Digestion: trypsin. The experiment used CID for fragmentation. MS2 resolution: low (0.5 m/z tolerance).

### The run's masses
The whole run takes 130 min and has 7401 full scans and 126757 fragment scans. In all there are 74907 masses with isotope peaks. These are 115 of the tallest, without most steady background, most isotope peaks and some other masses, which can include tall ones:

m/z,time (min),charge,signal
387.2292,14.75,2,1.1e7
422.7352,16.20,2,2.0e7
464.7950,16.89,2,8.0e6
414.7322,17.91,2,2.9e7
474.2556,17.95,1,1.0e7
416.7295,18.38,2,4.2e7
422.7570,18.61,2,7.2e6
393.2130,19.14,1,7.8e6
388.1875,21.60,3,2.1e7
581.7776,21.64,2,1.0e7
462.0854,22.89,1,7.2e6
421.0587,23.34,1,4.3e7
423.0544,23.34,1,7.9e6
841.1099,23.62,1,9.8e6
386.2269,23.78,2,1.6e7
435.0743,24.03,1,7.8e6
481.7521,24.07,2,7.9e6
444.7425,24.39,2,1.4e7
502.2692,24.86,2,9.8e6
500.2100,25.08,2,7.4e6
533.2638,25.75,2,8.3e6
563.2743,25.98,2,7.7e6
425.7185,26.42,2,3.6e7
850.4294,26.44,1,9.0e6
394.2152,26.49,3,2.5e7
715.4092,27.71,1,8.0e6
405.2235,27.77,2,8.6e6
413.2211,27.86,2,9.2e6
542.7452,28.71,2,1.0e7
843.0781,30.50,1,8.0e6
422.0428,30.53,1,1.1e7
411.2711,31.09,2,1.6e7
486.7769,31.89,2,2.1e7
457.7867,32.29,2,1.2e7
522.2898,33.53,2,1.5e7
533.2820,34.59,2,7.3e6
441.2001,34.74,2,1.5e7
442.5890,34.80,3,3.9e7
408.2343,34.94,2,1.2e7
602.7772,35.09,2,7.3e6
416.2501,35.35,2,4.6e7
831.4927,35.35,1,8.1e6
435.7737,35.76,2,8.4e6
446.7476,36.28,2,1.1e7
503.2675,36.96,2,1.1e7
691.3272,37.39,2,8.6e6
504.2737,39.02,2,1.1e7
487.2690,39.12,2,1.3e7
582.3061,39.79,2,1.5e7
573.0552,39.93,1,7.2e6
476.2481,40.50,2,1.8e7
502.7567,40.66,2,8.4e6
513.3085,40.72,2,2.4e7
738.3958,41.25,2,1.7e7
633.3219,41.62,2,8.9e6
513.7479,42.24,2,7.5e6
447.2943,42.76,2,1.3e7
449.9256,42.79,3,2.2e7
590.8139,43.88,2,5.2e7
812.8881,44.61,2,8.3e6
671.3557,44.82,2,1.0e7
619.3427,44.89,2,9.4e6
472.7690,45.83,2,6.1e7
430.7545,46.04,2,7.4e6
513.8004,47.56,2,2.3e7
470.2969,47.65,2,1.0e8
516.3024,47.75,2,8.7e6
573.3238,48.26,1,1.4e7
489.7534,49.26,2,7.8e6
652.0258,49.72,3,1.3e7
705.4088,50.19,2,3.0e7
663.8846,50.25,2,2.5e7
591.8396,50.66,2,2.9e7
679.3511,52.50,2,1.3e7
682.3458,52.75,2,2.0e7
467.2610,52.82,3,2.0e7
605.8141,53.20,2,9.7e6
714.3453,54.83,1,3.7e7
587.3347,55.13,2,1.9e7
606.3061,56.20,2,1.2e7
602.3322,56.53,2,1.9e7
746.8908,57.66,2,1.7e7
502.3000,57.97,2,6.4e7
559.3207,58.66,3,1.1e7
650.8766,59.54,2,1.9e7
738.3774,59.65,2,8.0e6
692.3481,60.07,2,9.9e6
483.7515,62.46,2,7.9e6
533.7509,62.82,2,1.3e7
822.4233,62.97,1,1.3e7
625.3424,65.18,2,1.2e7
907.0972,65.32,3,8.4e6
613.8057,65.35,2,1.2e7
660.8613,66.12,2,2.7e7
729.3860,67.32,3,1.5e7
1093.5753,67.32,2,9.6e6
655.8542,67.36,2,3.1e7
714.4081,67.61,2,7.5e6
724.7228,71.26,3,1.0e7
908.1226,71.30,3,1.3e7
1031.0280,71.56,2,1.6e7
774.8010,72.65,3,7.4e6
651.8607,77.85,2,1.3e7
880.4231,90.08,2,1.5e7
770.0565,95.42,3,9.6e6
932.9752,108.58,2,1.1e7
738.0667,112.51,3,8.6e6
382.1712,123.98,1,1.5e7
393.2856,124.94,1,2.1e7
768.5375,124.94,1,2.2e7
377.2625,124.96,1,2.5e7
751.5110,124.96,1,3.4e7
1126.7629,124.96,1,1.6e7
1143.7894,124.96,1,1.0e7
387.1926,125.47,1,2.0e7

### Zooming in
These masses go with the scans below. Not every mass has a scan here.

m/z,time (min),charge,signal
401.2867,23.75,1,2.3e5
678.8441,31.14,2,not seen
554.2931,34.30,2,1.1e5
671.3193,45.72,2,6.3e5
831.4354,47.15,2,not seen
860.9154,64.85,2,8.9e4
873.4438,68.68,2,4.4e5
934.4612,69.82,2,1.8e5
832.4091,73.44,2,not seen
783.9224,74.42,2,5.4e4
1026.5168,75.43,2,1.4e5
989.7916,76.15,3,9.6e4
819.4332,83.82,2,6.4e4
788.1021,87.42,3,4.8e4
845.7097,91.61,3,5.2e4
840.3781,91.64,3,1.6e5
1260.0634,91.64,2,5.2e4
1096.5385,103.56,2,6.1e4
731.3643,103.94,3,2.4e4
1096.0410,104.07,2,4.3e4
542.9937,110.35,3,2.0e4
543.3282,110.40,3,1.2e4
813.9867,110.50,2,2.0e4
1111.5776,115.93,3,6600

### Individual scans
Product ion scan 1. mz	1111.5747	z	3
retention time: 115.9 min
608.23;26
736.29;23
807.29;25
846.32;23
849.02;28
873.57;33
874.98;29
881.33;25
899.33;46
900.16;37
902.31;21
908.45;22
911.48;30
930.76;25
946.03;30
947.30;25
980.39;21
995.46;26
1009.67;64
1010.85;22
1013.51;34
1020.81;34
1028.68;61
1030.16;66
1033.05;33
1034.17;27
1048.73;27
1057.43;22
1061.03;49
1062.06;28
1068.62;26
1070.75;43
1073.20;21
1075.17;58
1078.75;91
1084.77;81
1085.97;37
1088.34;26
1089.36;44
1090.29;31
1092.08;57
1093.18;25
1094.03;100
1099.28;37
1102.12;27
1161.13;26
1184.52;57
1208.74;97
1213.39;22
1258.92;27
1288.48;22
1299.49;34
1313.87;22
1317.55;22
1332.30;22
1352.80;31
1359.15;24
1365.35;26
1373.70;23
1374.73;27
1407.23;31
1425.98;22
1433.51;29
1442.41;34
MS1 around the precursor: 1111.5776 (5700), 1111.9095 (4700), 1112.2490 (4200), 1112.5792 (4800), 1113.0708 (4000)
Shortlist: {"QLLLTTAGLGEYISGAILFEETLYQSTTDGK": "probable, 90%"}
Ion assignments:
y6	608.23
y7	736.29
y8	899.33
y18++	980.39
y25++	1332.30
y27++	1433.51
b9	911.48
b13	1373.70
b22++	1161.13
b24++	1299.49
b26++	1407.23
y8-H2O	881.33
y9-NH3	995.46
b23-H2O++	1208.74
y16++ or b18++	908.45

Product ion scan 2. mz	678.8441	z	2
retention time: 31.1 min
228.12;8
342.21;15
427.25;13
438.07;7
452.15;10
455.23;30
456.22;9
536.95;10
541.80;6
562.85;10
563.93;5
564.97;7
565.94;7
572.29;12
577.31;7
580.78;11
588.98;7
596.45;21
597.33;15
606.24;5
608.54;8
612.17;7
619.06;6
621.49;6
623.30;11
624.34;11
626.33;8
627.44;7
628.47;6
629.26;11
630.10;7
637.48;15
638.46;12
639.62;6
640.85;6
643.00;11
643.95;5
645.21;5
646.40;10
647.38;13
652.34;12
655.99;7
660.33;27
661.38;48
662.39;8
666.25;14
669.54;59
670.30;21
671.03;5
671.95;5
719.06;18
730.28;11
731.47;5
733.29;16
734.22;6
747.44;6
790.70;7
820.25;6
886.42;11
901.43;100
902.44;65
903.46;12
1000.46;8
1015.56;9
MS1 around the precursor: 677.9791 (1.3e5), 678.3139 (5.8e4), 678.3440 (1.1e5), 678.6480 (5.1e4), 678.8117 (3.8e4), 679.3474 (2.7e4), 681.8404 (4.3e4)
Shortlist: {"INNLPAPGTDSEK picked at isotope +1": "likely, 65%"}
Ion assignments:
y7	733.29
y9	901.43
y11++	564.97
b2	228.12
b3	342.21
b4	455.23
b6	623.30
b6-NH3	606.24
a4	427.25
p-H2O++	669.54
b4 M+1	456.22
y7 M+1	734.22
y9 M+1	902.44

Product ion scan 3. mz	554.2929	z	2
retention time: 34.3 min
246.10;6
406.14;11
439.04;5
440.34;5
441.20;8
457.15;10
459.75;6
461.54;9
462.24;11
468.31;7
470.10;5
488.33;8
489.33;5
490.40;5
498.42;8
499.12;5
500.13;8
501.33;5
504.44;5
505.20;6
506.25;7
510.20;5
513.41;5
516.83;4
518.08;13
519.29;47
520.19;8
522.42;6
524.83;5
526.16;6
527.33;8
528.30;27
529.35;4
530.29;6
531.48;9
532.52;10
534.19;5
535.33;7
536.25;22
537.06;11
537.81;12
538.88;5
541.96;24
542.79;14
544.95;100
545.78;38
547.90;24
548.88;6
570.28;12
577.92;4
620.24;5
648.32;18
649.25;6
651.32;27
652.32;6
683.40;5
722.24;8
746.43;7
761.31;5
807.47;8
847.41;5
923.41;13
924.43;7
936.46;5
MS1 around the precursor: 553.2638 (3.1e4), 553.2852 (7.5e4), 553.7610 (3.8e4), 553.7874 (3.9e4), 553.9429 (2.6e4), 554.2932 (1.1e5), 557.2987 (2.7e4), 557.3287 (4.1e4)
Shortlist: {"AINSAYIEAR": "confident, 99%"}
Ion assignments:
y2	246.10
y4	488.33
y5	651.32
y6	722.24
y8	923.41
y8++	462.24
b5	457.15
b6	620.24
p-H2O++	544.95
y5 M+1	652.32
y8 M+1	924.43

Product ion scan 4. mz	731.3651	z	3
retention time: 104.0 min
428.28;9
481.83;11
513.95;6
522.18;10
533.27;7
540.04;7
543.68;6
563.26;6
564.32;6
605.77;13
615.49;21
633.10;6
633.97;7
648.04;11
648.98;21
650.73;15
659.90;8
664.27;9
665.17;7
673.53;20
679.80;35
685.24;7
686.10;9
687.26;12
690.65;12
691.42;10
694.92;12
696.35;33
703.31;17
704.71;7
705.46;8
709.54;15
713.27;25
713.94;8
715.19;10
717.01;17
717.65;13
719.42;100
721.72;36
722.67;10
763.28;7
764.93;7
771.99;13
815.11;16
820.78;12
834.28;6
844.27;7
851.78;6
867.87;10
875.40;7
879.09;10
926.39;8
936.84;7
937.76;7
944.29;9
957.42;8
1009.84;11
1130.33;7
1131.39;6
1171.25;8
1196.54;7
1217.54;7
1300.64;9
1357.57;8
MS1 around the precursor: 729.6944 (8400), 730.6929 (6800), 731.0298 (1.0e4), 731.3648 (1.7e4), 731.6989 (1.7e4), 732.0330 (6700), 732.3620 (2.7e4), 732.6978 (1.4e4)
Shortlist: {"DGQDDWINSVVAGLGTGALFR picked at isotope +1": "confident, 99%"}
Ion assignments:
y7	721.72
y10++	481.83
b6	717.65
b11++	615.49
b12	1300.64
b13++	679.80
b16++	815.11
b18++	879.09
y7-NH3	704.71
y7 M+1	722.67

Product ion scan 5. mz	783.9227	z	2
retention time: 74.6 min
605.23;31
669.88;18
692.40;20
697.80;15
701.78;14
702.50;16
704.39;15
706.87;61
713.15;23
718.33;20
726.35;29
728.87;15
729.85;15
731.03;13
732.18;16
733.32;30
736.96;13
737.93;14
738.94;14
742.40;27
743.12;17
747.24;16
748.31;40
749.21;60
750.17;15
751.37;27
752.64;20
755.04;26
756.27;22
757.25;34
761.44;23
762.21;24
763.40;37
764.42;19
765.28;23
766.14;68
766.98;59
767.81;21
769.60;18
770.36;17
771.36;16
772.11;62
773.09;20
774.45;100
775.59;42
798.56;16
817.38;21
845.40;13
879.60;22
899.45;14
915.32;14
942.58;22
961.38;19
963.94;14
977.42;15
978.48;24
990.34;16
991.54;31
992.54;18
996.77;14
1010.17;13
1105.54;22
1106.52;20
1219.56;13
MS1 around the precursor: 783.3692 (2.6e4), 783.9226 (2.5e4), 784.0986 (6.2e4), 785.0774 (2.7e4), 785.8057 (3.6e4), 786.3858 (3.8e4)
Shortlist: {"LAYLQC[Carbamidomethyl]IVSETLR picked at isotope +1": "possible, 50%"}
Ion assignments:
y5	605.23
y6	704.39
y7	817.38
y8	977.42
y9	1105.54
b6	749.21
b8	961.38
b7-NH3	845.40
p-H2O++	774.45
b6 M+1	750.17

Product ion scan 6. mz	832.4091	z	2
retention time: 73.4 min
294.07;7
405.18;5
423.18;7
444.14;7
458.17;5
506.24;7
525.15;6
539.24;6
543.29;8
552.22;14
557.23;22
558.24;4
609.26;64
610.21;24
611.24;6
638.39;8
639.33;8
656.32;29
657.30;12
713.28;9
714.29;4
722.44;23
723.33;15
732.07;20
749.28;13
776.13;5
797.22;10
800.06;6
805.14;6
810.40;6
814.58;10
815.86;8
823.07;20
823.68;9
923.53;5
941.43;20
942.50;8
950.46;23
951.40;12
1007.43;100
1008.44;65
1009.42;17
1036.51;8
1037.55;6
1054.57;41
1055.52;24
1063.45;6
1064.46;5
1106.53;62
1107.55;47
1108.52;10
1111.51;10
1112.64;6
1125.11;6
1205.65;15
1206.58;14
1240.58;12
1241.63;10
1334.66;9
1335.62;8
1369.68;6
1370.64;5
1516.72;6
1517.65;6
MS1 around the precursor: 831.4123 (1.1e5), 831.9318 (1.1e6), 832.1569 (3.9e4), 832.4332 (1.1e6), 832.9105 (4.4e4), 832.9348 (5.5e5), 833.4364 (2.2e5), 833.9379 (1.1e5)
Shortlist: {"ISQEVVGDLLGEEFE": "confident, 99%"}
Ion assignments:
y5	610.21
y6	723.33
y8	951.40
y9	1008.44
y11	1206.58
b4	458.17
b5	557.23
b6	656.32
b7	713.28
b9	941.43
b10	1054.57
b11	1111.51
b12	1240.58
b13	1369.68
b14	1516.72
b5-H2O	539.24
b6-H2O	638.39
b8-H2O	810.40
b9-H2O	923.53
b10-H2O	1036.51
p-H2O++	823.68
b5 M+1	558.24
y5 M+1	611.24
b6 M+1	657.30
b7 M+1	714.29
b9 M+1	942.50
y9 M+1	1009.42
b10 M+1	1055.52
b11 M+1	1112.64
b12 M+1	1241.63
b13 M+1	1370.64
b14 M+1	1517.65

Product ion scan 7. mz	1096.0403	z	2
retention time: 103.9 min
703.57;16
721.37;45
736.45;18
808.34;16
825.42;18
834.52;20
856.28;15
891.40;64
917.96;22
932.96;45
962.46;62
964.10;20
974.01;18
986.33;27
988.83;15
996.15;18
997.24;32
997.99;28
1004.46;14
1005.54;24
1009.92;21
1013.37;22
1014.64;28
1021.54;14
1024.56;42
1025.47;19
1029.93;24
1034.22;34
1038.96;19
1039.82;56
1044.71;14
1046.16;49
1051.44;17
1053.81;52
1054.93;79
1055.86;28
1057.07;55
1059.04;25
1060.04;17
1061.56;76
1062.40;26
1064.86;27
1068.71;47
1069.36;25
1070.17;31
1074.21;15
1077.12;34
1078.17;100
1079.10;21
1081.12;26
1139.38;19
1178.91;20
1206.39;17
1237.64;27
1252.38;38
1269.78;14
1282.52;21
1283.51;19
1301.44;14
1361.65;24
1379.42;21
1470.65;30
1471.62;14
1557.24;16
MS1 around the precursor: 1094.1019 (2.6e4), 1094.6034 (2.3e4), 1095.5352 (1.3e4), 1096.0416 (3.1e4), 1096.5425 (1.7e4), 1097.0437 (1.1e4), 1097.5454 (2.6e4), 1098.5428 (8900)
Shortlist: {"DGQDDWINSVVAGLGTGALFR": "probable, 90%"}
Ion assignments:
y7	721.37
y8	834.52
y9	891.40
y10	962.46
y11	1061.56
y14	1361.65
b14	1470.65
b9-H2O	1013.37
b12-H2O	1282.52
y11 M+1	1062.40
b14 M+1	1471.62

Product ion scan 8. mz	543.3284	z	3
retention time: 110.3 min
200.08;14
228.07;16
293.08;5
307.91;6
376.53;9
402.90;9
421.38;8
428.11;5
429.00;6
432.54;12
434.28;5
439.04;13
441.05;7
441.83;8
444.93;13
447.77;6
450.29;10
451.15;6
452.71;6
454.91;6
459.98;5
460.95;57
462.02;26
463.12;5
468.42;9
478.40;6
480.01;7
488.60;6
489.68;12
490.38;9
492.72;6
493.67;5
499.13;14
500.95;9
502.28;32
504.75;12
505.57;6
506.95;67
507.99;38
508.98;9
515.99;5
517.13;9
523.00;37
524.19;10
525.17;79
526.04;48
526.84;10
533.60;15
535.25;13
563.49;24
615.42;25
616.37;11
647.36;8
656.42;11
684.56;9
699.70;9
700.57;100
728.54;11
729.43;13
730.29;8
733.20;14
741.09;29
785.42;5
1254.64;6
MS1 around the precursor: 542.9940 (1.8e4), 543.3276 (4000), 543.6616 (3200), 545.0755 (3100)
Shortlist: {"NIAETGLSLLLEILK picked at isotope +1": "confident, 99%"}
Ion assignments:
y4	502.28
y5	615.42
y6	728.54
y7++	421.38
y13++	700.57
b2	228.07
b4	428.11
b9++	450.29
b10++	506.95
b11++	563.49
b12	1254.64
b13++	684.56
b14++	741.09
a2	200.08
y5 M+1	616.37

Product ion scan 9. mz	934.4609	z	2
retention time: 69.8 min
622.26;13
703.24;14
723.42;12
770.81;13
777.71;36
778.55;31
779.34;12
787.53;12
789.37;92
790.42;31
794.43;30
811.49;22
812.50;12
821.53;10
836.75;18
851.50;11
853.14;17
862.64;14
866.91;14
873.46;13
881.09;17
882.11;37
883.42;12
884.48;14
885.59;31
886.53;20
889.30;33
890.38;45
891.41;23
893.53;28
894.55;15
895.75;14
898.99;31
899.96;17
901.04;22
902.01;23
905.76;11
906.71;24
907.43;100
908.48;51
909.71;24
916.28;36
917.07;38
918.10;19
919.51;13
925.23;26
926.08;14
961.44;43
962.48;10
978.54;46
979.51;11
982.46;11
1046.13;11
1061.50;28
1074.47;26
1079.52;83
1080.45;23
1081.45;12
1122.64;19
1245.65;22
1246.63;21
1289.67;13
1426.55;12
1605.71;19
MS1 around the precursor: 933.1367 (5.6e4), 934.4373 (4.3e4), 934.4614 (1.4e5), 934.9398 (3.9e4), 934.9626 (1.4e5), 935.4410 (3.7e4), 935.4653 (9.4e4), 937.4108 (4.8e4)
Shortlist: {"GHNDVVTAIATPIDNSPF": "confident, 99%"}
Ion assignments:
y7	789.37
y8	890.38
y9	961.44
y10	1074.47
y12	1246.63
b6	622.26
b7	723.42
b8	794.43
b9	907.43
b10	978.54
b11	1079.52
b13	1289.67
b16	1605.71
b11-H2O	1061.50
y7 M+1	790.42
y8 M+1	891.41
b9 M+1	908.48
y9 M+1	962.48
b10 M+1	979.51
b11 M+1	1080.45

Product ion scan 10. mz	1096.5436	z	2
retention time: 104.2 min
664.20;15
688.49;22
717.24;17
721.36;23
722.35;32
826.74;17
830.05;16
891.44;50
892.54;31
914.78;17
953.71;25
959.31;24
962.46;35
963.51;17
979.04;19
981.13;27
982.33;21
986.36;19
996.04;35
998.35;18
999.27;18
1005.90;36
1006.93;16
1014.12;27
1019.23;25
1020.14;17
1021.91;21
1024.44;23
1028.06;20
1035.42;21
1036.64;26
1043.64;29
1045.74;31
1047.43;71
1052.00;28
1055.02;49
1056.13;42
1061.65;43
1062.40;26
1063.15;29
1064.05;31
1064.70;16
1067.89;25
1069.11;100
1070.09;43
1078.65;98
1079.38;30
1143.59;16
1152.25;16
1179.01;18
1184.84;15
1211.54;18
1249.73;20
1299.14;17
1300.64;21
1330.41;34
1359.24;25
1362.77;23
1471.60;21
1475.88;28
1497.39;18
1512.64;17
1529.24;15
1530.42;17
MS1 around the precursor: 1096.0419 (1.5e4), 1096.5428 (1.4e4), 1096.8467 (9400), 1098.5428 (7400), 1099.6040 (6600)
Shortlist: {"DGQDDWINSVVAGLGTGALFR picked at isotope +1": "likely, 75%"}
Ion assignments:
y6	664.20
y7	721.36
y9	891.44
y10	962.46
y11	1061.65
b6	717.24
b12	1300.64
y12-NH3	1143.59
b11-H2O	1211.54
y9 M+1	892.54
y10 M+1	963.51

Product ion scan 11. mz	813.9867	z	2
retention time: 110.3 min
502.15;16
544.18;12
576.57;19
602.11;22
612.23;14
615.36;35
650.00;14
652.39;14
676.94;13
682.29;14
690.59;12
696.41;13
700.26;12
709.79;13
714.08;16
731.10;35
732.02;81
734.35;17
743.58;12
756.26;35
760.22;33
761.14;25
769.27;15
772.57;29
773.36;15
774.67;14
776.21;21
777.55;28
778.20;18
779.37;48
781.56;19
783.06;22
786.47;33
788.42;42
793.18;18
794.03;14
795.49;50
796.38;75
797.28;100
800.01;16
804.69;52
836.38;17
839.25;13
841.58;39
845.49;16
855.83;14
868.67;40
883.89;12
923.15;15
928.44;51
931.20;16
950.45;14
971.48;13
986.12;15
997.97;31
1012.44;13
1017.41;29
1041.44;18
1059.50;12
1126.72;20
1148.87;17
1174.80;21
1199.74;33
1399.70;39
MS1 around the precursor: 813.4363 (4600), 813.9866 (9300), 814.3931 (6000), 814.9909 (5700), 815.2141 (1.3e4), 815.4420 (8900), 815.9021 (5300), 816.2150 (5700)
Shortlist: {"NIAETGLSLLLEILK": "confident, 99%"}
Ion assignments:
y4	502.15
y5	615.36
y7	841.58
y8	928.44
y11	1199.74
y13	1399.70
b8	786.47
b10	1012.44
b7-NH3	682.29
b8-NH3	769.27
p-H2O++	804.69

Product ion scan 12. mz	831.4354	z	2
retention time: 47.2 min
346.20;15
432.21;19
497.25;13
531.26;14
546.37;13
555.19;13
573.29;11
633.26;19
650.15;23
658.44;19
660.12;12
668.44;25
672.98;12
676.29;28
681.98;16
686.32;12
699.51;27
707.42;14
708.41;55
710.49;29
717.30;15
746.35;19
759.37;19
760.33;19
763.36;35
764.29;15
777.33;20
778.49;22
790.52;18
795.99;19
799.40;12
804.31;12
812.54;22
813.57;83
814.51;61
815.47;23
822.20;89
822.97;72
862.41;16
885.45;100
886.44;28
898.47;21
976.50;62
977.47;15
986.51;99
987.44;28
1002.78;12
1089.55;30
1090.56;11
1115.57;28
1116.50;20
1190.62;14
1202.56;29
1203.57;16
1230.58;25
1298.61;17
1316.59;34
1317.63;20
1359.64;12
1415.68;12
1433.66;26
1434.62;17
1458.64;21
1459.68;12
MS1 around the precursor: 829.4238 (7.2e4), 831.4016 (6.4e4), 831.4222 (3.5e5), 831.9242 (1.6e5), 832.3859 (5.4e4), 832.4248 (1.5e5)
Shortlist: {"AVEATTLDDISTVAQK": "confident, 99%"}
Ion assignments:
y3	346.20
y5	546.37
y6	633.26
y7	746.35
y9	976.50
y10	1089.55
y11	1190.62
y13++	681.98
y15++	795.99
b6	573.29
b7	686.32
b13	1316.59
b6-H2O	555.19
b7-H2O	668.44
b9-H2O	898.47
b13-H2O	1298.61
a7	658.44
p-H2O++	822.20
y9 M+1	977.47
y10 M+1	1090.56
b13 M+1	1317.63

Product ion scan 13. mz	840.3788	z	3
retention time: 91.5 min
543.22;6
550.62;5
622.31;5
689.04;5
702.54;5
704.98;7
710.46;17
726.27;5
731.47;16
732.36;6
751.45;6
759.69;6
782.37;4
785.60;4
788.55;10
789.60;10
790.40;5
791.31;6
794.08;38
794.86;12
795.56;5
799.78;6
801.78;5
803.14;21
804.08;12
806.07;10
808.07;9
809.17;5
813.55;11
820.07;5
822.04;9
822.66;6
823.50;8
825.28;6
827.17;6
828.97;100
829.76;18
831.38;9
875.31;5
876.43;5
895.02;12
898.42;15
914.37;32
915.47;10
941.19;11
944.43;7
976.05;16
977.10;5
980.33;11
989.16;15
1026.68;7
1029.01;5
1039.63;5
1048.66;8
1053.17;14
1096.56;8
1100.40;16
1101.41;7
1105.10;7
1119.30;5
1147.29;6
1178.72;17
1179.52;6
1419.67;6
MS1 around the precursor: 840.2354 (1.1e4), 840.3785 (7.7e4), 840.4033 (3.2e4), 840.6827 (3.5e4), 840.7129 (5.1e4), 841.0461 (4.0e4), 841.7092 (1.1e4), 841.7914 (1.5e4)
Shortlist: {"AEDVQGMNVLTNFWGMDFTTDK": "probable, 90%"}
Ion assignments:
y6	726.27
y8	914.37
y9	1100.40
y13++	788.55
y15++	895.02
y17++	989.16
y18++	1053.17
b5	543.22
b7	731.47
b9	944.43
b13	1419.67
b13++	710.46
y14-H2O++	828.97
b14-H2O++	794.08
b7 M+1	732.36
y8 M+1	915.47
y9 M+1	1101.41

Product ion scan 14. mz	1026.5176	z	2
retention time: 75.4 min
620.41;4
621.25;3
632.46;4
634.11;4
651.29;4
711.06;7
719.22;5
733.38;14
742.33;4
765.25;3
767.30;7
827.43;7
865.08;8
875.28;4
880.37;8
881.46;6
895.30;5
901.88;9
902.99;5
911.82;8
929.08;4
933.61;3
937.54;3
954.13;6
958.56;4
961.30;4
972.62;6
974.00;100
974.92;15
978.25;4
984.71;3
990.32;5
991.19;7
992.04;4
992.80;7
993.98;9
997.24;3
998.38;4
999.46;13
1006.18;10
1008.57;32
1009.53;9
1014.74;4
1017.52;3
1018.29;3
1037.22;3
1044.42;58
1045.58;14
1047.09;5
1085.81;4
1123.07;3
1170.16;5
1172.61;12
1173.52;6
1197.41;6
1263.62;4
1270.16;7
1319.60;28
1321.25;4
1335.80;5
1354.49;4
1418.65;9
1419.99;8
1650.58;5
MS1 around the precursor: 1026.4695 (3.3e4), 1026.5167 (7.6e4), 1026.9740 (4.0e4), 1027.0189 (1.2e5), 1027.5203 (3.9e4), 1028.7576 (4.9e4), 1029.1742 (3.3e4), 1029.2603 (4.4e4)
Shortlist: {"IDEYIVFQPLDSTEINR": "probable, 90%"}
Ion assignments:
y5	632.46
y6	719.22
y9	1044.42
y10	1172.61
y11	1319.60
y12	1418.65
b5	634.11
b6	733.38
b7	880.37
b8	1008.57
b8-H2O	990.32
p-H2O++	1017.52
b7 M+1	881.46
b8 M+1	1009.53
y9 M+1	1045.58
y10 M+1	1173.52

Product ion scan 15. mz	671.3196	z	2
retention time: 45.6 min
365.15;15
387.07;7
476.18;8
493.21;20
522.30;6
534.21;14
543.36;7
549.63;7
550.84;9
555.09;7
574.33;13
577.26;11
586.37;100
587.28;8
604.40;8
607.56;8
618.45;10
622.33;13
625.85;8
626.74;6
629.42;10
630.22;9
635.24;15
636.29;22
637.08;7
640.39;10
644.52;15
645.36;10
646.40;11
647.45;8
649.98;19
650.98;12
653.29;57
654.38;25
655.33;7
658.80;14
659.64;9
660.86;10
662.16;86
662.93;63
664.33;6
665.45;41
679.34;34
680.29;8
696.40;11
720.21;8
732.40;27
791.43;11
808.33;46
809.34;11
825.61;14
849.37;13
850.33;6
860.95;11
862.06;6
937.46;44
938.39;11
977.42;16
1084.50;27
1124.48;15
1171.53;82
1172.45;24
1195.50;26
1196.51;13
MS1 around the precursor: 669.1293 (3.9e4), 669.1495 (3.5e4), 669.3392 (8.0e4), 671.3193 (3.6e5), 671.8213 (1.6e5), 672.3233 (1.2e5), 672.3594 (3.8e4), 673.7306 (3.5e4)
Shortlist: {"AVSFEEGEQFAK": "confident, 99%"}
Ion assignments:
y3	365.15
y4	493.21
y5	622.33
y6	679.34
y7	808.33
y8	937.46
y9	1084.50
y10	1171.53
y10++	586.37
b5	534.21
b7	720.21
b8	849.37
b9	977.42
b10	1124.48
b11	1195.50
y4-NH3	476.18
y5-H2O	604.40
b4-H2O	387.07
p-H2O++	662.16
y6 M+1	680.29
y7 M+1	809.34
b8 M+1	850.33
y8 M+1	938.39
y10 M+1	1172.45
b11 M+1	1196.51

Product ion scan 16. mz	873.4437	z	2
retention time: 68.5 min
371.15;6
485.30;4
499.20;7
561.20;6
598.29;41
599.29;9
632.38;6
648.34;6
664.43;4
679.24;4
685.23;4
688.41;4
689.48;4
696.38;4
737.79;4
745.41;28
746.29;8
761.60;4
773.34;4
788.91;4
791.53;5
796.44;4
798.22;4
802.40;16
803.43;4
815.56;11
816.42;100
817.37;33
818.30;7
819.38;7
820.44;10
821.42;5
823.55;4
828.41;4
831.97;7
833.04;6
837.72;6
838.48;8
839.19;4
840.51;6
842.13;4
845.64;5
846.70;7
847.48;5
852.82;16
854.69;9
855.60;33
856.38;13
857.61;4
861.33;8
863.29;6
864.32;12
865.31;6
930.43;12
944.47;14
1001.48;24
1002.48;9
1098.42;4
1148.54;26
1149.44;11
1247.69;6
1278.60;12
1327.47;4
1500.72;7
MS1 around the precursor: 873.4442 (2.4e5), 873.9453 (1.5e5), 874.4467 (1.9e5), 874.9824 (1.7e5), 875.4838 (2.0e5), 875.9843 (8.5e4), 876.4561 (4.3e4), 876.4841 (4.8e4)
Shortlist: {"[Acetyl]-ASGLQVFGQPASTDVAR": "confident, 99%"}
Ion assignments:
y5	561.20
y6	648.34
y8	816.42
y9	944.47
y10	1001.48
y11	1148.54
y12	1247.69
y13++	688.41
b4	371.15
b5	499.20
b6	598.29
b7	745.41
b8	802.40
b9	930.43
b11	1098.42
b15	1500.72
p-H2O++	864.32
b6 M+1	599.29
b7 M+1	746.29
b8 M+1	803.43
y8 M+1	817.37
y10 M+1	1002.48
y11 M+1	1149.44

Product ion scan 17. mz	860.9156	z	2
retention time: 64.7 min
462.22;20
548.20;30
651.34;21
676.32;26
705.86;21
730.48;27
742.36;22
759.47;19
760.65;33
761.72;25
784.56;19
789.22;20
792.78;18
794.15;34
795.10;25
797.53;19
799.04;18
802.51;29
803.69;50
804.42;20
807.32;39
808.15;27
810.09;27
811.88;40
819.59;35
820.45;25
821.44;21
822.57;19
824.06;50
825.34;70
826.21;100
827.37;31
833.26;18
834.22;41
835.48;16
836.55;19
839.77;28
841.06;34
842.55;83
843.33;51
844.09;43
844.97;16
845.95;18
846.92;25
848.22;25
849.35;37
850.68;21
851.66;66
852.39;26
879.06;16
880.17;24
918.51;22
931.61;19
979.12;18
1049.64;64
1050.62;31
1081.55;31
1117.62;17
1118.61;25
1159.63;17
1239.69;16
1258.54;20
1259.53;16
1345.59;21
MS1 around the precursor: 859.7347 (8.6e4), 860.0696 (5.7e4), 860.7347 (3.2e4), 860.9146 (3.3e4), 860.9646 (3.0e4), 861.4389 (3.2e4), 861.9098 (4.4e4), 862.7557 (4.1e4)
Shortlist: {"SLQYFYELDVSNNK picked at isotope +1": "probable, 90%"}
Ion assignments:
y4	462.22
y6	676.32
y7	789.22
y8	918.51
y9	1081.55
y12++	760.65
b6	802.51
b7	931.61
b9	1159.63
b10	1258.54
b11	1345.59
p-H2O++	851.66
b10 M+1	1259.53

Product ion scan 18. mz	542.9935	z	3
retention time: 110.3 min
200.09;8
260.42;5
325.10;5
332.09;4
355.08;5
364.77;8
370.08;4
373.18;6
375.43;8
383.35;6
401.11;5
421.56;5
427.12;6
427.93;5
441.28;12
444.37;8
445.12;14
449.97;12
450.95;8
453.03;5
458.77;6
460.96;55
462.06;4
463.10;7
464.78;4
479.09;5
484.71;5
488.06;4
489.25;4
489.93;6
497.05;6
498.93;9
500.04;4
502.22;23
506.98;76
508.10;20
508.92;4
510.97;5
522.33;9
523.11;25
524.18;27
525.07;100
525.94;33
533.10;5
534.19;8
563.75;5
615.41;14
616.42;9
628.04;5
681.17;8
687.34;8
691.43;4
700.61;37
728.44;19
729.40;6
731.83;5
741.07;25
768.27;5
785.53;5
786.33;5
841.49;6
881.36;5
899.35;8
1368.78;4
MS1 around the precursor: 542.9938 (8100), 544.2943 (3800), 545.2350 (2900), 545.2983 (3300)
The same neutral mass as scan 11, in a different charge state and at about the same time. Shared peaks include that scan's y4, y5 and y7.
Shortlist: {"NIAETGLSLLLEILK": "confident, 99%"}
Ion assignments:
y3	373.18
y4	502.22
y5	615.41
y6	728.44
y6++	364.77
y7	841.49
y8++	464.78
y13++	700.61
b9	899.35
b9++	449.97
b10++	506.98
b12++	628.04
b14++	741.07
b9-H2O++	441.28
a2	200.09
y6 M+1	729.40

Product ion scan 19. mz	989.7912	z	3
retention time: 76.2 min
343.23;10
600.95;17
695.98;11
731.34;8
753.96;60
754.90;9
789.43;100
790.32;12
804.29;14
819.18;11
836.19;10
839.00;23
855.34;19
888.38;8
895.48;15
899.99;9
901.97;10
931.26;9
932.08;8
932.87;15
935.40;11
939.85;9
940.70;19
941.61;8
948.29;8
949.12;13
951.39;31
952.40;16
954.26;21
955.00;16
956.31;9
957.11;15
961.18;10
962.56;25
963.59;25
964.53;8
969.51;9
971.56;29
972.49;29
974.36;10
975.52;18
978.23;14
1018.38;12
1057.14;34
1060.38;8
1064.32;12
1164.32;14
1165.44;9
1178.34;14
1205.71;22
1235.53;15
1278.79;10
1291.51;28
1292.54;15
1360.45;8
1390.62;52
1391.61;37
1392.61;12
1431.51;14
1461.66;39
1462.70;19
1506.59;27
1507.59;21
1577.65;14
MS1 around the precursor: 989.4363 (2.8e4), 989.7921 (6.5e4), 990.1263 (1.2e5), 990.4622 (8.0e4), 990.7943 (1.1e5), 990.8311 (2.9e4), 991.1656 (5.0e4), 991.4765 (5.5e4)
Shortlist: {"VIETDPAEYC[Carbamidomethyl]IVAPDTEIFC[Carbamidomethyl]DGEPVK": "probable, 90%"}
Ion assignments:
y3	343.23
y7	804.29
y8	951.39
y9	1064.32
y13	1506.59
y13++	753.96
y14	1577.65
y14++	789.43
y15++	839.00
y16++	895.48
y17++	975.52
y18++	1057.14
y21++	1205.71
b8	855.34
b9	1018.38
b10	1178.34
b11	1291.51
b12	1390.62
b13	1461.66
b13++	731.34
b16++	888.38
b11 M+1	1292.54
b12 M+1	1391.61
b13 M+1	1462.70
y13 M+1	1507.59

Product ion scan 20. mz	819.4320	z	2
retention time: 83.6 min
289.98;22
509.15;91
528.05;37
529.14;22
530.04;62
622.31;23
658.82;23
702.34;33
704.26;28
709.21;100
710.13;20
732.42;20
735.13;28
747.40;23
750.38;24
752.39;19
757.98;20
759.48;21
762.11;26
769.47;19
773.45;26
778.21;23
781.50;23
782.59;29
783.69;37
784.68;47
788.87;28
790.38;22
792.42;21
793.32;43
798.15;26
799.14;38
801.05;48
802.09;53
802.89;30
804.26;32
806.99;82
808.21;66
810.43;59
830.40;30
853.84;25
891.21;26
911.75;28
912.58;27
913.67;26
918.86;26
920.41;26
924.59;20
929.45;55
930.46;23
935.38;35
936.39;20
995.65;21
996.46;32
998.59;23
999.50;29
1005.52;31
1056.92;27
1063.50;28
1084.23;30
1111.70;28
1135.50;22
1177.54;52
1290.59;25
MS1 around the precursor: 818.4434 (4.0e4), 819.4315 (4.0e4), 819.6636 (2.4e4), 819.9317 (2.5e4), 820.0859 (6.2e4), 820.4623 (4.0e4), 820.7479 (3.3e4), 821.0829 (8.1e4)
Shortlist: {"SFLLNQLLSLSC[Carbamidomethyl]DK": "confident, 99%"}
Ion assignments:
y4	509.15
y5	622.31
y6	709.21
y8	935.38
y9	1063.50
y10	1177.54
y11	1290.59
y12++	702.34
b8	929.45
b9-NH3	999.50
p-H2O++	810.43
y6 M+1	710.13
b8 M+1	930.46
y8 M+1	936.39

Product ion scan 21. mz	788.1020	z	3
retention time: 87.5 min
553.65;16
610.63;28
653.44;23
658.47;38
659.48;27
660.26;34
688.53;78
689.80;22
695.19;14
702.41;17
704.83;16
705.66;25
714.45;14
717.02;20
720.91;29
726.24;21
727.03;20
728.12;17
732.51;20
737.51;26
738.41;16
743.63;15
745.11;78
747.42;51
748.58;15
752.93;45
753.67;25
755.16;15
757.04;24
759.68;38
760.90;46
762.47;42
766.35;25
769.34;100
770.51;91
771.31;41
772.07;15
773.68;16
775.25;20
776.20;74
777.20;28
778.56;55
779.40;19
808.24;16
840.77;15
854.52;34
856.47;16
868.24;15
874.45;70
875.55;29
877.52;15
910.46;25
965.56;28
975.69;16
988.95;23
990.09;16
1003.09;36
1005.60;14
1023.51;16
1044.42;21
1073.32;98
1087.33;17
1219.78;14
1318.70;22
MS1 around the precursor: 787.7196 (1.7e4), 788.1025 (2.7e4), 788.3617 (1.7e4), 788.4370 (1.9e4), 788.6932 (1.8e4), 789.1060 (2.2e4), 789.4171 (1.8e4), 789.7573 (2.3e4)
Shortlist: {"LAPELDEAAPVLVGLSEPIMVAK": "probable, 90%"}
Ion assignments:
y6	658.47
y8	874.45
y10	1044.42
y15++	762.47
b9	910.46
b12	1219.78
b12++	610.63
b13	1318.70
b13++	660.26
b14++	688.53
b15++	745.11
b20++	1023.51
b21++	1073.32
y8-H2O	856.47
y8 M+1	875.55

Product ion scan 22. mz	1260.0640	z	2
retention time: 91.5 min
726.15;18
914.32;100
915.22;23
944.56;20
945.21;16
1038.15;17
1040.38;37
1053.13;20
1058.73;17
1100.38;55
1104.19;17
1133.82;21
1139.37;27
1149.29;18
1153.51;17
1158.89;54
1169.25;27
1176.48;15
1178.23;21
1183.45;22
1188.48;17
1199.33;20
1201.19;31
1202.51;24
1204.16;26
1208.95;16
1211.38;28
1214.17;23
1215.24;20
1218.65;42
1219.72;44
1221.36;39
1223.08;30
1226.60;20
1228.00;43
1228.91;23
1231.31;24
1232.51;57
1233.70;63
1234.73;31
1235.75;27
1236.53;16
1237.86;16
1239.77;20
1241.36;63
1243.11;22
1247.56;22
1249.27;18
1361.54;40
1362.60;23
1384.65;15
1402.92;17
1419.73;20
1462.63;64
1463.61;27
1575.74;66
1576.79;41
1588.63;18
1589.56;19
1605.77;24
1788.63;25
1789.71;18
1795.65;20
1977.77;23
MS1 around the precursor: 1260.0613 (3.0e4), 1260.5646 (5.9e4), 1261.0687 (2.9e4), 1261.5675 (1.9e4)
Same neutral mass as scan 13, at another charge and at about the same time. The peaks in common include that scan's b9, b13, y6, y8, y9 and y18++.
Shortlist: {"AEDVQGMNVLTNFWGMDFTTDK": "probable, 90%"}
Ion assignments:
y6	726.15
y8	914.32
y9	1100.38
y10	1247.56
y11	1361.54
y12	1462.63
y13	1575.74
y15	1788.63
y18++	1053.13
b9	944.56
b13	1419.73
b14	1605.77
b10-NH3	1040.38
b14-NH3	1588.63
y8 M+1	915.22
y11 M+1	1362.60
y12 M+1	1463.61
y13 M+1	1576.79
b14-NH3 M+1	1589.56
y15 M+1	1789.71

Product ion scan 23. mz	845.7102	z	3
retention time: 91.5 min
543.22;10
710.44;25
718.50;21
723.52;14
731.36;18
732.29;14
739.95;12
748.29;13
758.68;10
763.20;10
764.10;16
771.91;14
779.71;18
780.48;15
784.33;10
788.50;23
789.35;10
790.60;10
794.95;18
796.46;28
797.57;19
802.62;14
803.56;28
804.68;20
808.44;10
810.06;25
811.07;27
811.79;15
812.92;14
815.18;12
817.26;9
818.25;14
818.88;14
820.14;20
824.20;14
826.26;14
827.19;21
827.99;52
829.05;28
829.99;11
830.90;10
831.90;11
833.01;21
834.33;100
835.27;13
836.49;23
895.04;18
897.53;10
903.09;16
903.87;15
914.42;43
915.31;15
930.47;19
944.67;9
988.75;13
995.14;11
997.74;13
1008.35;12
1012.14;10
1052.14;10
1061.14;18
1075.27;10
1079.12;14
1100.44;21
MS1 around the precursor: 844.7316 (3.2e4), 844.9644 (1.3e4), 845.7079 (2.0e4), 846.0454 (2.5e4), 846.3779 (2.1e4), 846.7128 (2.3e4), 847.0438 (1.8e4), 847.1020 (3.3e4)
Relative to scan 13, this peptide measures about 15.99 Da heavier. Shared peaks include scan 13's b5, b7 and b13++. Moved by the same mass, divided by the ion's charge: scan 13's y8 to 930.47, y13++ to 796.46, y15++ to 903.09, y18++ to 1061.14.
Shortlist: {"AEDVQGMNVLTNFWGM[Oxidation]DFTTDK": "likely, 65%", "AEDVQGM[Oxidation]NVLTNFWGMDFTTDK": "unlikely, 20%"}
The doubt is over which residue is modified.
Ion assignments, taking the likeliest candidate:
y8	930.47
y12++	739.95
y13++	796.46
y15++	903.09
y18++	1061.14
b5	543.22
b7	731.36
b13++	710.44
b14++	803.56
b15++	831.90

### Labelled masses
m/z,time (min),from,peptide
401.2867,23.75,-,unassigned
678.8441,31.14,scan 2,INNLPAPGTDSEK picked at isotope +1 (uncertain)
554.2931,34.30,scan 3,AINSAYIEAR
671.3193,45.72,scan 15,AVSFEEGEQFAK
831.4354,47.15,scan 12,AVEATTLDDISTVAQK
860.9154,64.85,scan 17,SLQYFYELDVSNNK picked at isotope +1
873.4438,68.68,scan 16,[Acetyl]-ASGLQVFGQPASTDVAR
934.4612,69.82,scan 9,GHNDVVTAIATPIDNSPF
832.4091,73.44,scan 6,ISQEVVGDLLGEEFE
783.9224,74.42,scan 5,LAYLQC[Carbamidomethyl]IVSETLR picked at isotope +1 (only a guess)
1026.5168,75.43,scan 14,IDEYIVFQPLDSTEINR
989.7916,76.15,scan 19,VIETDPAEYC[Carbamidomethyl]IVAPDTEIFC[Carbamidomethyl]DGEPVK
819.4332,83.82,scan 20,SFLLNQLLSLSC[Carbamidomethyl]DK
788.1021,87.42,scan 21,LAPELDEAAPVLVGLSEPIMVAK
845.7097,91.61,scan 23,AEDVQGMNVLTNFWGM[Oxidation]DFTTDK (site uncertain)
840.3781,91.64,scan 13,AEDVQGMNVLTNFWGMDFTTDK
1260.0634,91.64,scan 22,AEDVQGMNVLTNFWGMDFTTDK
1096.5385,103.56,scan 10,DGQDDWINSVVAGLGTGALFR picked at isotope +1 (uncertain)
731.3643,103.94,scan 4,DGQDDWINSVVAGLGTGALFR picked at isotope +1
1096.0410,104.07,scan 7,DGQDDWINSVVAGLGTGALFR
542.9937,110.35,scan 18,NIAETGLSLLLEILK
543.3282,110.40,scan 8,NIAETGLSLLLEILK picked at isotope +1
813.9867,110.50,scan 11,NIAETGLSLLLEILK
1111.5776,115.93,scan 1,QLLLTTAGLGEYISGAILFEETLYQSTTDGK